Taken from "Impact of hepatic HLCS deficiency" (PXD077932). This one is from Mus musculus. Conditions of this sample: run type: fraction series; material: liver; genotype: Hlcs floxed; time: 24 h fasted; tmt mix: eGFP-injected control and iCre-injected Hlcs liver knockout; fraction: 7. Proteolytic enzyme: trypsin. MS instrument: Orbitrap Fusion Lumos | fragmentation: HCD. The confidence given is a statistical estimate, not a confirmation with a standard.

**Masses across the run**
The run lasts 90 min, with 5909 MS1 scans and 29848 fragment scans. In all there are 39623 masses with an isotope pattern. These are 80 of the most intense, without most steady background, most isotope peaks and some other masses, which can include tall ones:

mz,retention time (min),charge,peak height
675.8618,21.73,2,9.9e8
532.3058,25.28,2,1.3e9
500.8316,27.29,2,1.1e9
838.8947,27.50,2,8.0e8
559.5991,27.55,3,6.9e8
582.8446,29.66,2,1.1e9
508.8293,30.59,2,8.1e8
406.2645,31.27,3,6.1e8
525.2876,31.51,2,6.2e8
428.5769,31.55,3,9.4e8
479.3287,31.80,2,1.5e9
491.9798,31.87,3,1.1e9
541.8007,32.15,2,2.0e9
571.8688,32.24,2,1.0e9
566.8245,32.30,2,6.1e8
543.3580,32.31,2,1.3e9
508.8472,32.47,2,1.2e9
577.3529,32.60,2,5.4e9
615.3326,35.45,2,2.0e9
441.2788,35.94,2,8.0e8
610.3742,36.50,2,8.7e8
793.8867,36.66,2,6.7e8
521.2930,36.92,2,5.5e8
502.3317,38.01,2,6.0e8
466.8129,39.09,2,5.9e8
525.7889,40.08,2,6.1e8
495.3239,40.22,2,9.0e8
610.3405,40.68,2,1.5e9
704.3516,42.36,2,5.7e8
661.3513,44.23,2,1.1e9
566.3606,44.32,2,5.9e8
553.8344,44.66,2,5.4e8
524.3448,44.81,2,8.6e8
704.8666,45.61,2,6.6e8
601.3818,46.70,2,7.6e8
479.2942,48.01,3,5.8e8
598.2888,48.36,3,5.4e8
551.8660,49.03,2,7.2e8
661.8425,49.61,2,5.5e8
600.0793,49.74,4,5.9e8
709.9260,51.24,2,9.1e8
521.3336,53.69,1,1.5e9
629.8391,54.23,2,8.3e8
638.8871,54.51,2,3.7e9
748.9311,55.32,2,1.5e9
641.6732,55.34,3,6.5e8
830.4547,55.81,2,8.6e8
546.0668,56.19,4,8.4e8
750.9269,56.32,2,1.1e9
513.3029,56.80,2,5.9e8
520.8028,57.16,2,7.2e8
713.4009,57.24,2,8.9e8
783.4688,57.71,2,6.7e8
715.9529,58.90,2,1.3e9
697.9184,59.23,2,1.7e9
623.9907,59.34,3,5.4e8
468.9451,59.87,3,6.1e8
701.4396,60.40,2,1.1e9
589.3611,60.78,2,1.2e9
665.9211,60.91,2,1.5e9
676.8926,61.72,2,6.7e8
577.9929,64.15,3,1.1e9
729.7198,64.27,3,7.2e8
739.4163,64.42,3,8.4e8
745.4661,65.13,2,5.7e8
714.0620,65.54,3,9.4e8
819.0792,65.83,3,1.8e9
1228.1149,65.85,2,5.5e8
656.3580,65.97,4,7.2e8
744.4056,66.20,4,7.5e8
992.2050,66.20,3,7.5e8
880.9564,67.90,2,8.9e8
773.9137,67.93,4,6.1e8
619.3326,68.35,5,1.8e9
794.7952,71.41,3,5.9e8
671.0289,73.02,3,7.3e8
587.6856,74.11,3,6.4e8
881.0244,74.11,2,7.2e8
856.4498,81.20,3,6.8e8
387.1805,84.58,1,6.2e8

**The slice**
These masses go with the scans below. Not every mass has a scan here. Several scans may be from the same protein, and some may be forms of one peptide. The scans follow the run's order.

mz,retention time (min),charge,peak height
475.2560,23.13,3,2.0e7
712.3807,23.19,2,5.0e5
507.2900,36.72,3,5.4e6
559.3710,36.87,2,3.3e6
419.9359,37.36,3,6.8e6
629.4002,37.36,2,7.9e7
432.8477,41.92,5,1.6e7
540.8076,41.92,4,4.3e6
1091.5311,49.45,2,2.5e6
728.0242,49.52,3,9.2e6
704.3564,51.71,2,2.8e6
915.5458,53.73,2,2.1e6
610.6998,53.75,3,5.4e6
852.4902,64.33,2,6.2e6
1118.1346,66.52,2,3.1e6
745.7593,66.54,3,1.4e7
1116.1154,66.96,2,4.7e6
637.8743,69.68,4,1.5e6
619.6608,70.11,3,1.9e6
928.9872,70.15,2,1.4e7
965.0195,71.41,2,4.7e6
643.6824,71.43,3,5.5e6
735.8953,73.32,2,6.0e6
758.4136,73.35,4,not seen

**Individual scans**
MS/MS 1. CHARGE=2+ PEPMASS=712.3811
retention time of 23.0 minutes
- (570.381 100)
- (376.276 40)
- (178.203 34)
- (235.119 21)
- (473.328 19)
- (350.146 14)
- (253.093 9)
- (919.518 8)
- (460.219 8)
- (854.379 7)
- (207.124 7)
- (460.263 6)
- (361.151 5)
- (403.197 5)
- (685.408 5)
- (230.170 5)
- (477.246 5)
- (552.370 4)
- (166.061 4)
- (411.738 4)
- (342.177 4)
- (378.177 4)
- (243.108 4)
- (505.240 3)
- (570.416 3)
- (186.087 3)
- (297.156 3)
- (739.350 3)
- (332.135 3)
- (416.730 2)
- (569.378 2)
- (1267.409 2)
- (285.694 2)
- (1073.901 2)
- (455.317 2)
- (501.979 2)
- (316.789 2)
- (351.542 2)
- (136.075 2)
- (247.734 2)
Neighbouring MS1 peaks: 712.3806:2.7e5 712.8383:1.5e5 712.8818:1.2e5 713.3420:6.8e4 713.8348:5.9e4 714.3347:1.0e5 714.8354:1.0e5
Likeliest peptide: VGQGYPHDPPK[TMT6plex]
Confidence: 99%
Other candidates: nothing close
Annotation: 136.075 = imm(Y), 186.087 = int GQ, 207.124 = int PH-CO, 230.170 = cleaved tag, 235.119 = int PH, 243.108 = int GQG, 253.093 = int HD, 342.177 = b4, 350.146 = int PHD, 376.276 = y1, 411.738 = y5^2, 455.317 = y2-H2O, 460.263 = y6^2, 473.328 = y2, 477.246 = a5, 505.240 = b5, 552.370 = y3-H2O, 570.381 = y3, 685.408 = y4, 739.350 = b7, 854.379 = b8, 919.518 = y6

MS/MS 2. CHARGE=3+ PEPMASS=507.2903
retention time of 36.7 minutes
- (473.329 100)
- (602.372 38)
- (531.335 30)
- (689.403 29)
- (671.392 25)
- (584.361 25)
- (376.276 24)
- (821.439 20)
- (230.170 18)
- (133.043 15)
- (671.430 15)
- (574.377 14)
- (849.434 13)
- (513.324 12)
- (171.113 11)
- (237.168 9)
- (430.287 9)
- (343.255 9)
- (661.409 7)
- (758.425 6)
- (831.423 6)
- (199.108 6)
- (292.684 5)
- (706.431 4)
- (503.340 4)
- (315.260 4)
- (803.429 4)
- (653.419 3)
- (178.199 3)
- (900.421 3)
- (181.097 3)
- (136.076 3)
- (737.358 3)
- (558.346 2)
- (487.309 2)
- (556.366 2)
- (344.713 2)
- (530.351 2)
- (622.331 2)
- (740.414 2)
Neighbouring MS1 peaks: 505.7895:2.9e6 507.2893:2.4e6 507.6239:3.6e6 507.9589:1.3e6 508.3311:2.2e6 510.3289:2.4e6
Likeliest peptide: [TMT6plex]-LSTASC[Carbamidomethyl]PTPK[TMT6plex]
Confidence: 99%
Other candidates: nothing close
Annotation: 133.043 = imm(C(cam)), 171.113 = int PT-CO, 181.097 = int PT-H2O, 199.108 = int PT, 230.170 = cleaved tag, 237.168 = y2^2, 315.260 = a1, 343.255 = b1, 376.276 = y1, 430.287 = b2, 473.329 = y2, 503.340 = a3, 513.324 = b3-H2O, 531.335 = b3, 556.366 = y3-H2O, 574.377 = y3, 584.361 = b4-H2O, 602.372 = b4, 653.419 = y4-H2O, 661.409 = a5, 671.392 = b5-H2O, 671.430 = y4, 689.403 = b5, 821.439 = a6, 831.423 = b6-H2O, 849.434 = b6

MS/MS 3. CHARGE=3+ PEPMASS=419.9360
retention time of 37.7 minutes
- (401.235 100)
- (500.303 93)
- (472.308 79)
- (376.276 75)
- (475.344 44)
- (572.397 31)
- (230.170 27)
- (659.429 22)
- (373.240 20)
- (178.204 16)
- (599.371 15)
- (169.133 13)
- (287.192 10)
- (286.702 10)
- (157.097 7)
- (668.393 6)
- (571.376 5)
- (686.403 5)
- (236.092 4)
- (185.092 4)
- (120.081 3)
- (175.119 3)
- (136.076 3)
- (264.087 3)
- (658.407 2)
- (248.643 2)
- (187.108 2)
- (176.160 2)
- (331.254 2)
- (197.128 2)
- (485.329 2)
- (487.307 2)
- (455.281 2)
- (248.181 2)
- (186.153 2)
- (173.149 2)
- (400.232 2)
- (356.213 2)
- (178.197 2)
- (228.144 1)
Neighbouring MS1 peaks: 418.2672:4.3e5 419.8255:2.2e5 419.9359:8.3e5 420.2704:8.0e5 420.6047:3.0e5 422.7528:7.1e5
Likeliest peptide: [TMT6plex]-GNVVSPVK[TMT6plex]
Confidence: 99%
Other candidates: nothing close
Annotation: 157.097 = int SP-CO, 169.133 = int PV-CO, 185.092 = int SP, 187.108 = int VS, 197.128 = int PV, 230.170 = cleaved tag, 286.702 = y3^2, 287.192 = b1, 373.240 = a2, 376.276 = y1, 401.235 = b2, 472.308 = a3, 475.344 = y2, 500.303 = b3, 571.376 = a4, 572.397 = y3, 599.371 = b4, 658.407 = a5, 659.429 = y4, 668.393 = b5-H2O, 686.403 = b5

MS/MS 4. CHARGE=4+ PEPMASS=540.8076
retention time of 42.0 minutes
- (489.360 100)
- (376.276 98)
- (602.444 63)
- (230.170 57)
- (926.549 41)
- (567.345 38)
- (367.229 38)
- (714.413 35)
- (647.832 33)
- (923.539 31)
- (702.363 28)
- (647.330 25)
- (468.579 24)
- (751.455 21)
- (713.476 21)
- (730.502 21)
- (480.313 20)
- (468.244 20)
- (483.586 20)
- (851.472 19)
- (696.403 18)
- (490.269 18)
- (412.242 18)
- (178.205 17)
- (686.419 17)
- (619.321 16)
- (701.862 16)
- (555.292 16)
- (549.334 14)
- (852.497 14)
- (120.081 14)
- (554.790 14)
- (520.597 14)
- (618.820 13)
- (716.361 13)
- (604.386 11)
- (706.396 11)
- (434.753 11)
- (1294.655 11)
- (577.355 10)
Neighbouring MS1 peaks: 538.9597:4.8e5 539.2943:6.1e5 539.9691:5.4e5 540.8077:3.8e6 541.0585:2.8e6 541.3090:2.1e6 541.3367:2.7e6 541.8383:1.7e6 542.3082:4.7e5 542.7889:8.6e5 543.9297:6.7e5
Likeliest peptide: [TMT6plex]-HISFHQEQGHQLLK[TMT6plex]
Confidence: 99%
Other candidates: nothing close
Annotation: 120.081 = imm(F), 230.170 = cleaved tag, 367.229 = b1, 376.276 = y1, 480.313 = b2, 489.360 = y2, 490.269 = b6^2, 549.334 = b3-H2O, 554.790 = b7^2, 555.292 = b7^2 isotope, 567.345 = b3, 602.444 = y3, 618.820 = b8^2, 619.321 = b8^2 isotope, 647.330 = b9^2, 647.832 = b9^2 isotope, 686.419 = a4, 696.403 = b4-H2O, 713.476 = y4-NH3, 714.413 = b4, 730.502 = y4, 851.472 = b5

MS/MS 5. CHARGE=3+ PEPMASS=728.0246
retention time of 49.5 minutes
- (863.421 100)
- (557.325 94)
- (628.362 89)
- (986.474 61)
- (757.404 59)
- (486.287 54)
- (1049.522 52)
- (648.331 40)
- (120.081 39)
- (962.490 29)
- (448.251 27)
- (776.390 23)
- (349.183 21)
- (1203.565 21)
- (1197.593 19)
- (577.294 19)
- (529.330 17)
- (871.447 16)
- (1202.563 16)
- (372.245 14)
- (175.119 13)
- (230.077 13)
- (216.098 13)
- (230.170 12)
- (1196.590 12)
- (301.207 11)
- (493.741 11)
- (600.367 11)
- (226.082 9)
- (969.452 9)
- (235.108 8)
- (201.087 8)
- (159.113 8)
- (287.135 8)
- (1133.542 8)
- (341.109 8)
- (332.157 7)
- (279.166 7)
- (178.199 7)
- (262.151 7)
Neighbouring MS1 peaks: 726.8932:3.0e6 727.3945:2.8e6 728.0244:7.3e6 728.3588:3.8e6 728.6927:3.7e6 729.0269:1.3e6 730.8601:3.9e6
Likeliest peptide: [TMT6plex]-AANAAENDFSVSQAEVSSR
Confidence: 99%
Other candidates: nothing close
Annotation: 120.081 = imm(F), 175.119 = y1, 201.087 = int AE, 216.098 = int SQ, 230.077 = int ND, 230.170 = cleaved tag, 235.108 = int FS, 262.151 = y2, 287.135 = int SQA, 301.207 = b1, 332.157 = y3-NH3, 349.183 = y3, 372.245 = b2, 448.251 = y4, 486.287 = b3, 529.330 = a4, 557.325 = b4, 577.294 = y5, 600.367 = a5, 628.362 = b5, 648.331 = y6, 757.404 = b6, 776.390 = y7, 863.421 = y8, 871.447 = b7, 962.490 = y9, 969.452 = b8-NH3, 986.474 = b8, 1049.522 = y10, 1133.542 = b9, 1196.590 = y11, 1202.563 = b10-H2O, 1203.565 = b10-H2O isotope

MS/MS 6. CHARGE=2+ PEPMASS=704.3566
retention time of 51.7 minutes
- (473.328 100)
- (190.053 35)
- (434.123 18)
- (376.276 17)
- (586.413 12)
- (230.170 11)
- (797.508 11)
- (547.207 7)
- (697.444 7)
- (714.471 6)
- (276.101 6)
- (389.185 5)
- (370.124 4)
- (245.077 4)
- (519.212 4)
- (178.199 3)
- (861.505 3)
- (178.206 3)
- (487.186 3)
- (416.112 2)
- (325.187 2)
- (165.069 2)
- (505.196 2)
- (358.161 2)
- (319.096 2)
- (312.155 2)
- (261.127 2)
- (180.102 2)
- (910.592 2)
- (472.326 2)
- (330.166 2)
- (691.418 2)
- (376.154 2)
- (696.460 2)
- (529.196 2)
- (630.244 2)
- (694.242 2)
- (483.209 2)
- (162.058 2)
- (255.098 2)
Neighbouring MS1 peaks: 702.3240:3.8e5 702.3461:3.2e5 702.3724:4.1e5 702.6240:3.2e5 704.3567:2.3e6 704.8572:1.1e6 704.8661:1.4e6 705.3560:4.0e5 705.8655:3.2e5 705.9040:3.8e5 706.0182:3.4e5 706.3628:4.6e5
Likeliest peptide: [Acetyl]-M[Oxidation]EDIM[Oxidation]QLPK[TMT6plex]
Confidence: 99%
Other candidates: nothing close
Annotation: 162.058 = a1, 190.053 = b1, 230.170 = cleaved tag, 245.077 = int ED, 255.098 = b2-CH4SO, 261.127 = int IM[Oxidation], 276.101 = int M[Oxidation]Q, 319.096 = b2, 358.161 = int EDI, 370.124 = b3-CH4SO, 376.154 = int DIM[Oxidation], 376.276 = y1, 389.185 = int IM[Oxidation]Q, 416.112 = b3-H2O, 434.123 = b3, 473.328 = y2, 483.209 = b4-CH4SO, 505.196 = int EDIM[Oxidation], 519.212 = a4, 529.196 = b4-H2O, 547.207 = b4, 586.413 = y3, 630.244 = b5-CH4SO, 694.242 = b5, 696.460 = y4-H2O, 697.444 = y4-NH3, 714.471 = y4, 797.508 = y5-CH4SO, 861.505 = y5, 910.592 = y6-CH4SO

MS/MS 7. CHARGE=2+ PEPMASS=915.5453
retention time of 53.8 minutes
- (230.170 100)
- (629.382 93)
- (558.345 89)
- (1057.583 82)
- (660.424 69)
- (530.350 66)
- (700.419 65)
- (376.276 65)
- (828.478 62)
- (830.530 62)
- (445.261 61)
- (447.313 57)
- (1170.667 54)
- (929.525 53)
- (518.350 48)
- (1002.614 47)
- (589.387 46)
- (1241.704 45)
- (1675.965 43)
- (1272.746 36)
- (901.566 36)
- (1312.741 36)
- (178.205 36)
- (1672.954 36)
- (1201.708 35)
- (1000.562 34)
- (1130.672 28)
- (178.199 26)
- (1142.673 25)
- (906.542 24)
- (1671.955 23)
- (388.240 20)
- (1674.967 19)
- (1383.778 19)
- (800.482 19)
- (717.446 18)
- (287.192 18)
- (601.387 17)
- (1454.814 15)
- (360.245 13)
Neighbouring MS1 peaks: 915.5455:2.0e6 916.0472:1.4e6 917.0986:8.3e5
Likeliest peptide: [TMT6plex]-GTGIAAQTAGIAAAAK[TMT6plex]
Confidence: 99%
Other candidates: nothing close
Annotation: 230.170 = cleaved tag, 287.192 = b1, 360.245 = a2, 376.276 = y1, 388.240 = b2, 445.261 = b3, 447.313 = y2, 518.350 = y3, 530.350 = a4, 558.345 = b4, 589.387 = y4, 601.387 = a5, 629.382 = b5, 660.424 = y5, 700.419 = b6, 800.482 = a7, 828.478 = b7, 830.530 = y7, 901.566 = y8, 906.542 = parent-H2O^2, 929.525 = b8, 1000.562 = b9, 1002.614 = y9, 1057.583 = b10, 1130.672 = y10, 1142.673 = a11, 1170.667 = b11, 1201.708 = y11, 1241.704 = b12, 1272.746 = y12, 1312.741 = b13, 1383.778 = b14, 1454.814 = b15

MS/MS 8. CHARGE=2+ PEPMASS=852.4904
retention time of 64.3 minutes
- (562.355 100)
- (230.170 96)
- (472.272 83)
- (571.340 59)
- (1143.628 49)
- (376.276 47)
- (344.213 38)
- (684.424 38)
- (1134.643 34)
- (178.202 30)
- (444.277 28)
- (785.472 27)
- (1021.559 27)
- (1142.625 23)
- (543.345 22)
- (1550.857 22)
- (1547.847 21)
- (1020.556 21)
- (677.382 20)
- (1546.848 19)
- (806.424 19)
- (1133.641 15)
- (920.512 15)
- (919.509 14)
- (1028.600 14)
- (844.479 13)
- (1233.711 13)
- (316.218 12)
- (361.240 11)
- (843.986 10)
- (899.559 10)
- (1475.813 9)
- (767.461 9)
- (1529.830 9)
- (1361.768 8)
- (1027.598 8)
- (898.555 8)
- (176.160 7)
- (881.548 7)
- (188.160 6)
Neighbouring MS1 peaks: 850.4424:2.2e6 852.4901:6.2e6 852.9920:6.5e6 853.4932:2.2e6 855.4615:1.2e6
Likeliest peptide: [TMT6plex]-NQVLTLEDWK[TMT6plex]
Confidence: 99%
Other candidates: nothing close
Annotation: 230.170 = cleaved tag, 316.218 = a1, 344.213 = b1, 376.276 = y1, 444.277 = a2, 472.272 = b2, 543.345 = a3, 562.355 = y2, 571.340 = b3, 677.382 = y3, 684.424 = b4, 767.461 = b5-H2O, 785.472 = b5, 806.424 = y4, 898.555 = b6, 919.509 = y5, 920.512 = y5 isotope, 1020.556 = y6, 1027.598 = b7, 1133.641 = y7, 1142.625 = b8

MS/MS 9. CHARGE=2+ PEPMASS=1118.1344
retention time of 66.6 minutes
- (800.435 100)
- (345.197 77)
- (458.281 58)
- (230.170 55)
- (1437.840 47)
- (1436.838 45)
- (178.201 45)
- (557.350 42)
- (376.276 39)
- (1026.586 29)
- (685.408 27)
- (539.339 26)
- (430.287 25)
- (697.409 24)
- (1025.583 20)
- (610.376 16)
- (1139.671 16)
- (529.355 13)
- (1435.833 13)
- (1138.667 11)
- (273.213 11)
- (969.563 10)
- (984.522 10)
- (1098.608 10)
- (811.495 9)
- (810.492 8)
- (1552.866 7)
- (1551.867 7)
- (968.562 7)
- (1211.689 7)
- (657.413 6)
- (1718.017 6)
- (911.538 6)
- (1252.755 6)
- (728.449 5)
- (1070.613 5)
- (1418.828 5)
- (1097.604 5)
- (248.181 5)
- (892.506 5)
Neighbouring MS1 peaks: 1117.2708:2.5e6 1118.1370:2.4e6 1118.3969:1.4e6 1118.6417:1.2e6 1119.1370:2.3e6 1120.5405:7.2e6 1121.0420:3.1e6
Likeliest peptide: [TMT6plex]-DLVQDPSLLGGTISAYK[TMT6plex]
Confidence: 99%
Other candidates: nothing close
Annotation: 230.170 = cleaved tag, 345.197 = b1, 376.276 = y1, 430.287 = a2, 458.281 = b2, 529.355 = a3, 539.339 = y2, 557.350 = b3, 610.376 = y3, 657.413 = a4, 685.408 = b4, 697.409 = y4, 800.435 = b5, 810.492 = y5, 911.538 = y6, 968.562 = y7, 984.522 = b7, 1025.583 = y8, 1097.604 = b8, 1138.667 = y9, 1139.671 = y9 isotope, 1435.833 = y12

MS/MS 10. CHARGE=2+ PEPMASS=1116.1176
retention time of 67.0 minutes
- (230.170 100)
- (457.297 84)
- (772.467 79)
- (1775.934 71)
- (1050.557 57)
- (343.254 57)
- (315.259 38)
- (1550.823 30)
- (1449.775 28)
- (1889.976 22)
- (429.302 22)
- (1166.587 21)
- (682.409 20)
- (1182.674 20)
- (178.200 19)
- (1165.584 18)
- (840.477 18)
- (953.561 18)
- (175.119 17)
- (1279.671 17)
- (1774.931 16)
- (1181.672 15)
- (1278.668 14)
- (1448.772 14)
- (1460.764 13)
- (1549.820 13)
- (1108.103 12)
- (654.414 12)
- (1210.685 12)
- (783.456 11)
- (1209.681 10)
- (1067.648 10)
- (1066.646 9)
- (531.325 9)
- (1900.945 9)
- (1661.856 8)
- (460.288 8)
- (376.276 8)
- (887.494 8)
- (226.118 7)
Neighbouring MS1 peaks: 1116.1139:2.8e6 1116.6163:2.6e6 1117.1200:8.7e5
Likeliest peptide: [TMT6plex]-LNPQTGLIDYDQLALTAR
Confidence: 99%
Other candidates: nothing close
Annotation: 175.119 = y1, 226.118 = int PQ, 230.170 = cleaved tag, 315.259 = a1, 343.254 = b1, 429.302 = a2, 457.297 = b2, 460.288 = y4, 531.325 = y5, 654.414 = a4, 682.409 = b4, 772.467 = y7, 783.456 = b5, 840.477 = b6, 887.494 = y8, 953.561 = b7, 1050.557 = y9, 1066.646 = b8, 1067.648 = b8 isotope, 1165.584 = y10, 1166.587 = y10 isotope, 1181.672 = b9, 1182.674 = b9 isotope, 1278.668 = y11, 1279.671 = y11 isotope, 1448.772 = y13, 1549.820 = y14, 1774.931 = y16

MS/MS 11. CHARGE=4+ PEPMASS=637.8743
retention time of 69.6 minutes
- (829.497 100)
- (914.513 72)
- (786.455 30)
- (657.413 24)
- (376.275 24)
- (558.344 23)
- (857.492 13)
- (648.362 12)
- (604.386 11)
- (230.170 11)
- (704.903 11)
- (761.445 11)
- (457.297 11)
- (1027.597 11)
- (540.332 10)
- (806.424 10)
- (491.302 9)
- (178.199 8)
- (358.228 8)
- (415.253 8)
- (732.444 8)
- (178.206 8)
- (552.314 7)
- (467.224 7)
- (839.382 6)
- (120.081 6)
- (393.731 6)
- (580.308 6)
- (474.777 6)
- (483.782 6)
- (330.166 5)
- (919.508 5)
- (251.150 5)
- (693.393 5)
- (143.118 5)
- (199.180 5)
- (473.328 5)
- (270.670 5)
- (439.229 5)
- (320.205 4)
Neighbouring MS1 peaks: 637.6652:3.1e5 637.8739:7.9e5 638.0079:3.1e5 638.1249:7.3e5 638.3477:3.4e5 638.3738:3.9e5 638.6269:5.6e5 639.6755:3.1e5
Likeliest peptide: [TMT6plex]-QVTVEAGILLTDLHPQLDK[TMT6plex]
Confidence: 99%
Other candidates: nothing close
Annotation: 230.170 = cleaved tag, 251.150 = int LH, 330.166 = int TVE, 358.228 = b1, 376.275 = y1, 415.253 = y5^2, 457.297 = b2, 467.224 = int TDLH, 474.777 = y6-H2O^2, 483.782 = y6^2, 491.302 = y2, 558.344 = b3, 604.386 = y3, 648.362 = y9^2, 657.413 = b4, 704.903 = y10^2, 732.444 = y4, 761.445 = y11^2, 786.455 = b5, 829.497 = y5, 857.492 = b6, 914.513 = b7, 1027.597 = b8

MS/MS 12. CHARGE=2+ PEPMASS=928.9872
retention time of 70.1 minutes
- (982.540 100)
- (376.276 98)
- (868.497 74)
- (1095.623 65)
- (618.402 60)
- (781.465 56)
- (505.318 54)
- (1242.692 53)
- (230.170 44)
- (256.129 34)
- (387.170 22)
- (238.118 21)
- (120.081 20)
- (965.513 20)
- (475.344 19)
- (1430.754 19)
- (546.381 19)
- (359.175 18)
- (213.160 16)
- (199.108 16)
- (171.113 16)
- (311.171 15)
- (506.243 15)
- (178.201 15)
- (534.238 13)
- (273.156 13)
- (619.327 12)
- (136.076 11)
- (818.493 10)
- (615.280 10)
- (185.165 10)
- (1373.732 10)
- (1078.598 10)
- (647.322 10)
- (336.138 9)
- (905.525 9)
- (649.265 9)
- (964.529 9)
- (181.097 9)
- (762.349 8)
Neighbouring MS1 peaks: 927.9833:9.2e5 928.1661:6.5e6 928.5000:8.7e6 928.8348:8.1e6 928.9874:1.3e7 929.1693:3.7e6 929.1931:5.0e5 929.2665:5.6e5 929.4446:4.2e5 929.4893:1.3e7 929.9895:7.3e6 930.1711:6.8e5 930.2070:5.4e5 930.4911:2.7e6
Likeliest peptide: LDPTGMFLNSYLEK[TMT6plex]
Confidence: 99%
Other candidates: nothing close
Annotation: 120.081 = imm(F), 136.076 = imm(Y), 171.113 = int PT-CO, 181.097 = int PT-H2O, 199.108 = int PT, 230.170 = cleaved tag, 238.118 = int PTG-H2O, 256.129 = int PTG, 336.138 = int GMF, 376.276 = y1, 387.170 = int PTGM, 505.318 = y2, 506.243 = int MFLN, 534.238 = int PTGMF, 615.280 = b6, 618.402 = y3, 647.322 = int PTGMFL, 762.349 = b7, 781.465 = y4, 868.497 = y5, 964.529 = y6-H2O, 965.513 = y6-NH3, 982.540 = y6, 1078.598 = y7-NH3, 1095.623 = y7, 1242.692 = y8, 1373.732 = y9, 1430.754 = y10

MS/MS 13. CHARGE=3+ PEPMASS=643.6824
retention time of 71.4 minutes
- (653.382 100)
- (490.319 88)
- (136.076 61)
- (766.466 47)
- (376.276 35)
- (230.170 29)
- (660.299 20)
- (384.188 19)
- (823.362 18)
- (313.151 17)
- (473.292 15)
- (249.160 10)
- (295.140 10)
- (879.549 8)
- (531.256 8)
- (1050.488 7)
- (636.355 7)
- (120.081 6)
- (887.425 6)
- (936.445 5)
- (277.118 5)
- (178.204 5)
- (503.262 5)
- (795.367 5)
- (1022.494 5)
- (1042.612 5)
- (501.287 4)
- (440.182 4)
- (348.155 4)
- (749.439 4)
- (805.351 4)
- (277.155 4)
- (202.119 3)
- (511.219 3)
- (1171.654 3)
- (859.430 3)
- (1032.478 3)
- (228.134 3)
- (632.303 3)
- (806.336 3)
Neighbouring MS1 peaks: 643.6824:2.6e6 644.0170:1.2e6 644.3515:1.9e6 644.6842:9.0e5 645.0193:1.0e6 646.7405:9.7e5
Likeliest peptide: GGLPSQAFEYILYNK[TMT6plex]
Confidence: 99%
Other candidates: nothing close
Annotation: 120.081 = imm(F), 136.076 = imm(Y), 228.134 = b3, 230.170 = cleaved tag, 249.160 = int YI-CO, 277.118 = int FE, 277.155 = int YI, 295.140 = int PSQ-H2O, 313.151 = int PSQ, 348.155 = int AFE, 376.276 = y1, 384.188 = int PSQA, 440.182 = int FEY, 473.292 = y2-NH3, 490.319 = y2, 511.219 = int AFEY, 531.256 = int PSQAF, 636.355 = y3-NH3, 653.382 = y3, 660.299 = int PSQAFE, 749.439 = y4-NH3, 766.466 = y4, 859.430 = a9, 879.549 = y5, 887.425 = b9, 1022.494 = a10, 1032.478 = b10-H2O, 1042.612 = y6, 1050.488 = b10, 1171.654 = y7

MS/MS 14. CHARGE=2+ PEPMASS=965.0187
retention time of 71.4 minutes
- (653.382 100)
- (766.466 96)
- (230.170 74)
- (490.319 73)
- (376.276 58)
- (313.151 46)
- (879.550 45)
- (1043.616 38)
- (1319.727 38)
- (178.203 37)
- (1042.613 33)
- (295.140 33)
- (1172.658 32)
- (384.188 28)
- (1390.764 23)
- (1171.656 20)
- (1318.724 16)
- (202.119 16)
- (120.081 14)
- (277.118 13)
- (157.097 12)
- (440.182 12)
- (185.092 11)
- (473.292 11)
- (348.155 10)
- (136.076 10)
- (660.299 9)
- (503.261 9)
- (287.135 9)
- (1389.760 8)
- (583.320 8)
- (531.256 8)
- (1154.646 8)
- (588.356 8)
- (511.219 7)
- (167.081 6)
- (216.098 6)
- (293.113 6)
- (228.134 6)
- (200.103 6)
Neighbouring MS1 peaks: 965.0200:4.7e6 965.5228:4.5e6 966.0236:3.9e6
Same neutral mass as scan 13, in a different charge state and at about the same time. Recurring here: that scan's b3, y1, y2, y3, y4, y5, y6 and y7.
Likeliest peptide: GGLPSQAFEYILYNK[TMT6plex]
Confidence: 99%
Other candidates: nothing close
Annotation: 120.081 = imm(F), 136.076 = imm(Y), 157.097 = int PS-CO, 167.081 = int PS-H2O, 185.092 = int PS, 200.103 = int QA, 216.098 = int SQ, 228.134 = b3, 230.170 = cleaved tag, 277.118 = int FE, 287.135 = int SQA, 293.113 = int EY, 295.140 = int PSQ-H2O, 313.151 = int PSQ, 348.155 = int AFE, 376.276 = y1, 384.188 = int PSQA, 440.182 = int FEY, 473.292 = y2-NH3, 490.319 = y2, 511.219 = int AFEY, 531.256 = int PSQAF, 653.382 = y3, 660.299 = int PSQAFE, 766.466 = y4, 879.550 = y5, 1042.613 = y6, 1043.616 = y6 isotope, 1171.656 = y7, 1318.724 = y8, 1389.760 = y9

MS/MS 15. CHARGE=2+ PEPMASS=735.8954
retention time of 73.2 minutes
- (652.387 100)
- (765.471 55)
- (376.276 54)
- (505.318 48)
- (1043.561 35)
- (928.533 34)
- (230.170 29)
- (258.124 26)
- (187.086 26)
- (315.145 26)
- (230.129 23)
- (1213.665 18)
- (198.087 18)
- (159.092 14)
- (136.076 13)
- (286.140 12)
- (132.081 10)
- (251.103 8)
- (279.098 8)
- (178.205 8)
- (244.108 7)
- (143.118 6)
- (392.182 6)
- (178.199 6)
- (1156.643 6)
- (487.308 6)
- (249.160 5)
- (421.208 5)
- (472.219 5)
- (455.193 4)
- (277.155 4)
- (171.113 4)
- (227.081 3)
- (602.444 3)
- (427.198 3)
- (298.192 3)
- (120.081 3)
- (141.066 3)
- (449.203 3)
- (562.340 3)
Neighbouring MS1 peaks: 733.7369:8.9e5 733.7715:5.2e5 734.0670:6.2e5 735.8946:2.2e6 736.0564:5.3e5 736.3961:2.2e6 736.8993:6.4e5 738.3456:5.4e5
Likeliest peptide: AWGLDYLFEK[TMT6plex]
Confidence: 99%
Other candidates: nothing close
Annotation: 120.081 = imm(F), 136.076 = imm(Y), 143.118 = int GL-CO, 159.092 = imm(W), 171.113 = int GL, 230.129 = a2, 230.170 = cleaved tag, 244.108 = int WG, 249.160 = int YL-CO, 251.103 = int DY-CO, 258.124 = b2, 277.155 = int YL, 279.098 = int DY, 286.140 = int GLD, 315.145 = b3, 376.276 = y1, 392.182 = int LDY, 449.203 = int GLDY, 472.219 = int WGLD, 487.308 = y2-H2O, 505.318 = y2, 652.387 = y3, 765.471 = y4, 928.533 = y5, 1043.561 = y6, 1156.643 = y7, 1213.665 = y8

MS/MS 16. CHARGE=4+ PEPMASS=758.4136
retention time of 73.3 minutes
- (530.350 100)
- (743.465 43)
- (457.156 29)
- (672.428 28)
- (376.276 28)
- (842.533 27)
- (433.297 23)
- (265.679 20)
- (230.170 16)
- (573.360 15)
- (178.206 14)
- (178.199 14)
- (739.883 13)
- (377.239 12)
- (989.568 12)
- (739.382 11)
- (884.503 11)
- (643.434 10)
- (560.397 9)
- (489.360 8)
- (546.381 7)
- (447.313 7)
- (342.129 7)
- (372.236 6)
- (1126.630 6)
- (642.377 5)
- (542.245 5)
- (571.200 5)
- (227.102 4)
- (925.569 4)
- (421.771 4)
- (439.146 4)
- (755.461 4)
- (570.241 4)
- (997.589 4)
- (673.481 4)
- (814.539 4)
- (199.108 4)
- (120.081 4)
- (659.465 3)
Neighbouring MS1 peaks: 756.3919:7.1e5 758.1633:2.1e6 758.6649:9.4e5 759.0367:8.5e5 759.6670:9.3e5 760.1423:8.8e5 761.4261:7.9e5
Likeliest peptide: [TMT6plex]-FPVVAVM[Oxidation]STGNELLNPEDDLLPGK[TMT6plex] with an M+1 precursor
Confidence: 90%
Other candidates: nothing close
Annotation: 120.081 = imm(F), 199.108 = int PE-CO, 227.102 = int PE, 230.170 = cleaved tag, 265.679 = y3^2, 342.129 = int PED, 376.276 = y1, 377.239 = b1, 433.297 = y2, 457.156 = int PEDD, 530.350 = y3, 570.241 = int PEDDL, 573.360 = b3, 643.434 = y4, 672.428 = b4, 743.465 = b5, 814.539 = a6, 842.533 = b6, 925.569 = b7-CH4SO, 989.568 = b7

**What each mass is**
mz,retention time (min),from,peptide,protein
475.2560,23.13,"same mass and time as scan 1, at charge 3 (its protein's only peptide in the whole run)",VGQGYPHDPPK[TMT6plex],Ube2m (rests on one peptide)
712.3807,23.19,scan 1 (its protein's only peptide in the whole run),VGQGYPHDPPK[TMT6plex],Ube2m (rests on one peptide)
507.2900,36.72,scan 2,[TMT6plex]-LSTASC[Carbamidomethyl]PTPK[TMT6plex],Gphn
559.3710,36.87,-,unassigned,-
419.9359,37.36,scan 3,[TMT6plex]-GNVVSPVK[TMT6plex],Ctsh
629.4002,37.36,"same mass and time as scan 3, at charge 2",[TMT6plex]-GNVVSPVK[TMT6plex],Ctsh
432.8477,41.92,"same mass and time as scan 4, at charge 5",[TMT6plex]-HISFHQEQGHQLLK[TMT6plex],Tpmt
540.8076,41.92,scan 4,[TMT6plex]-HISFHQEQGHQLLK[TMT6plex],Tpmt
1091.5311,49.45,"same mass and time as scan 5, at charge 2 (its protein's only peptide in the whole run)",[TMT6plex]-AANAAENDFSVSQAEVSSR,Abcf1 (rests on one peptide)
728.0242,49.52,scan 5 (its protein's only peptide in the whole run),[TMT6plex]-AANAAENDFSVSQAEVSSR,Abcf1 (rests on one peptide)
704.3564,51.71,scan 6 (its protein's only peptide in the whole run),[Acetyl]-M[Oxidation]EDIM[Oxidation]QLPK[TMT6plex],Rpa3 (rests on one peptide)
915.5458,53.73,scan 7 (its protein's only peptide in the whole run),[TMT6plex]-GTGIAAQTAGIAAAAK[TMT6plex],Mrps11 (rests on one peptide)
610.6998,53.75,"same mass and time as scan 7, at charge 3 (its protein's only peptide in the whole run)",[TMT6plex]-GTGIAAQTAGIAAAAK[TMT6plex],Mrps11 (rests on one peptide)
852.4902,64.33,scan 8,[TMT6plex]-NQVLTLEDWK[TMT6plex],Tpmt
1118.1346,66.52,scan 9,[TMT6plex]-DLVQDPSLLGGTISAYK[TMT6plex],Gphn
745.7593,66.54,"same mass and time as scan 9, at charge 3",[TMT6plex]-DLVQDPSLLGGTISAYK[TMT6plex],Gphn
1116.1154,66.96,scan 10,[TMT6plex]-LNPQTGLIDYDQLALTAR,Shmt2
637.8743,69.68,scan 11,[TMT6plex]-QVTVEAGILLTDLHPQLDK[TMT6plex],Gulo
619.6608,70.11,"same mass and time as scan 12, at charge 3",LDPTGMFLNSYLEK[TMT6plex],Gulo
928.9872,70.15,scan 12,LDPTGMFLNSYLEK[TMT6plex],Gulo
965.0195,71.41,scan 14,GGLPSQAFEYILYNK[TMT6plex],Ctsh
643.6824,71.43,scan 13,GGLPSQAFEYILYNK[TMT6plex],Ctsh
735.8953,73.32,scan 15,AWGLDYLFEK[TMT6plex],Tpmt
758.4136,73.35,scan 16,[TMT6plex]-FPVVAVM[Oxidation]STGNELLNPEDDLLPGK[TMT6plex] with an M+1 precursor,Gphn

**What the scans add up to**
- Scans 2, 9 and 16: 3 peptides of Gephyrin (Gphn, Q8BUV3). These scans cover residues 41-57, 279-288 and 531-554 of its 769 residues.
- Scans 3, 13 and 14: 2 peptides of Pro-cathepsin H (Ctsh, P49935). These scans cover residues 124-131 and 181-195 of its 333 residues.
- Scans 4, 8 and 15: 3 peptides of Thiopurine S-methyltransferase (Tpmt, O55060). These scans cover residues 16-25, 32-45 and 224-233 of its 240 residues.
- Scans 11 and 12: 2 peptides of L-gulonolactone oxidase (Gulo, P58710). These scans cover residues 84-102 and 424-437 of its 440 residues.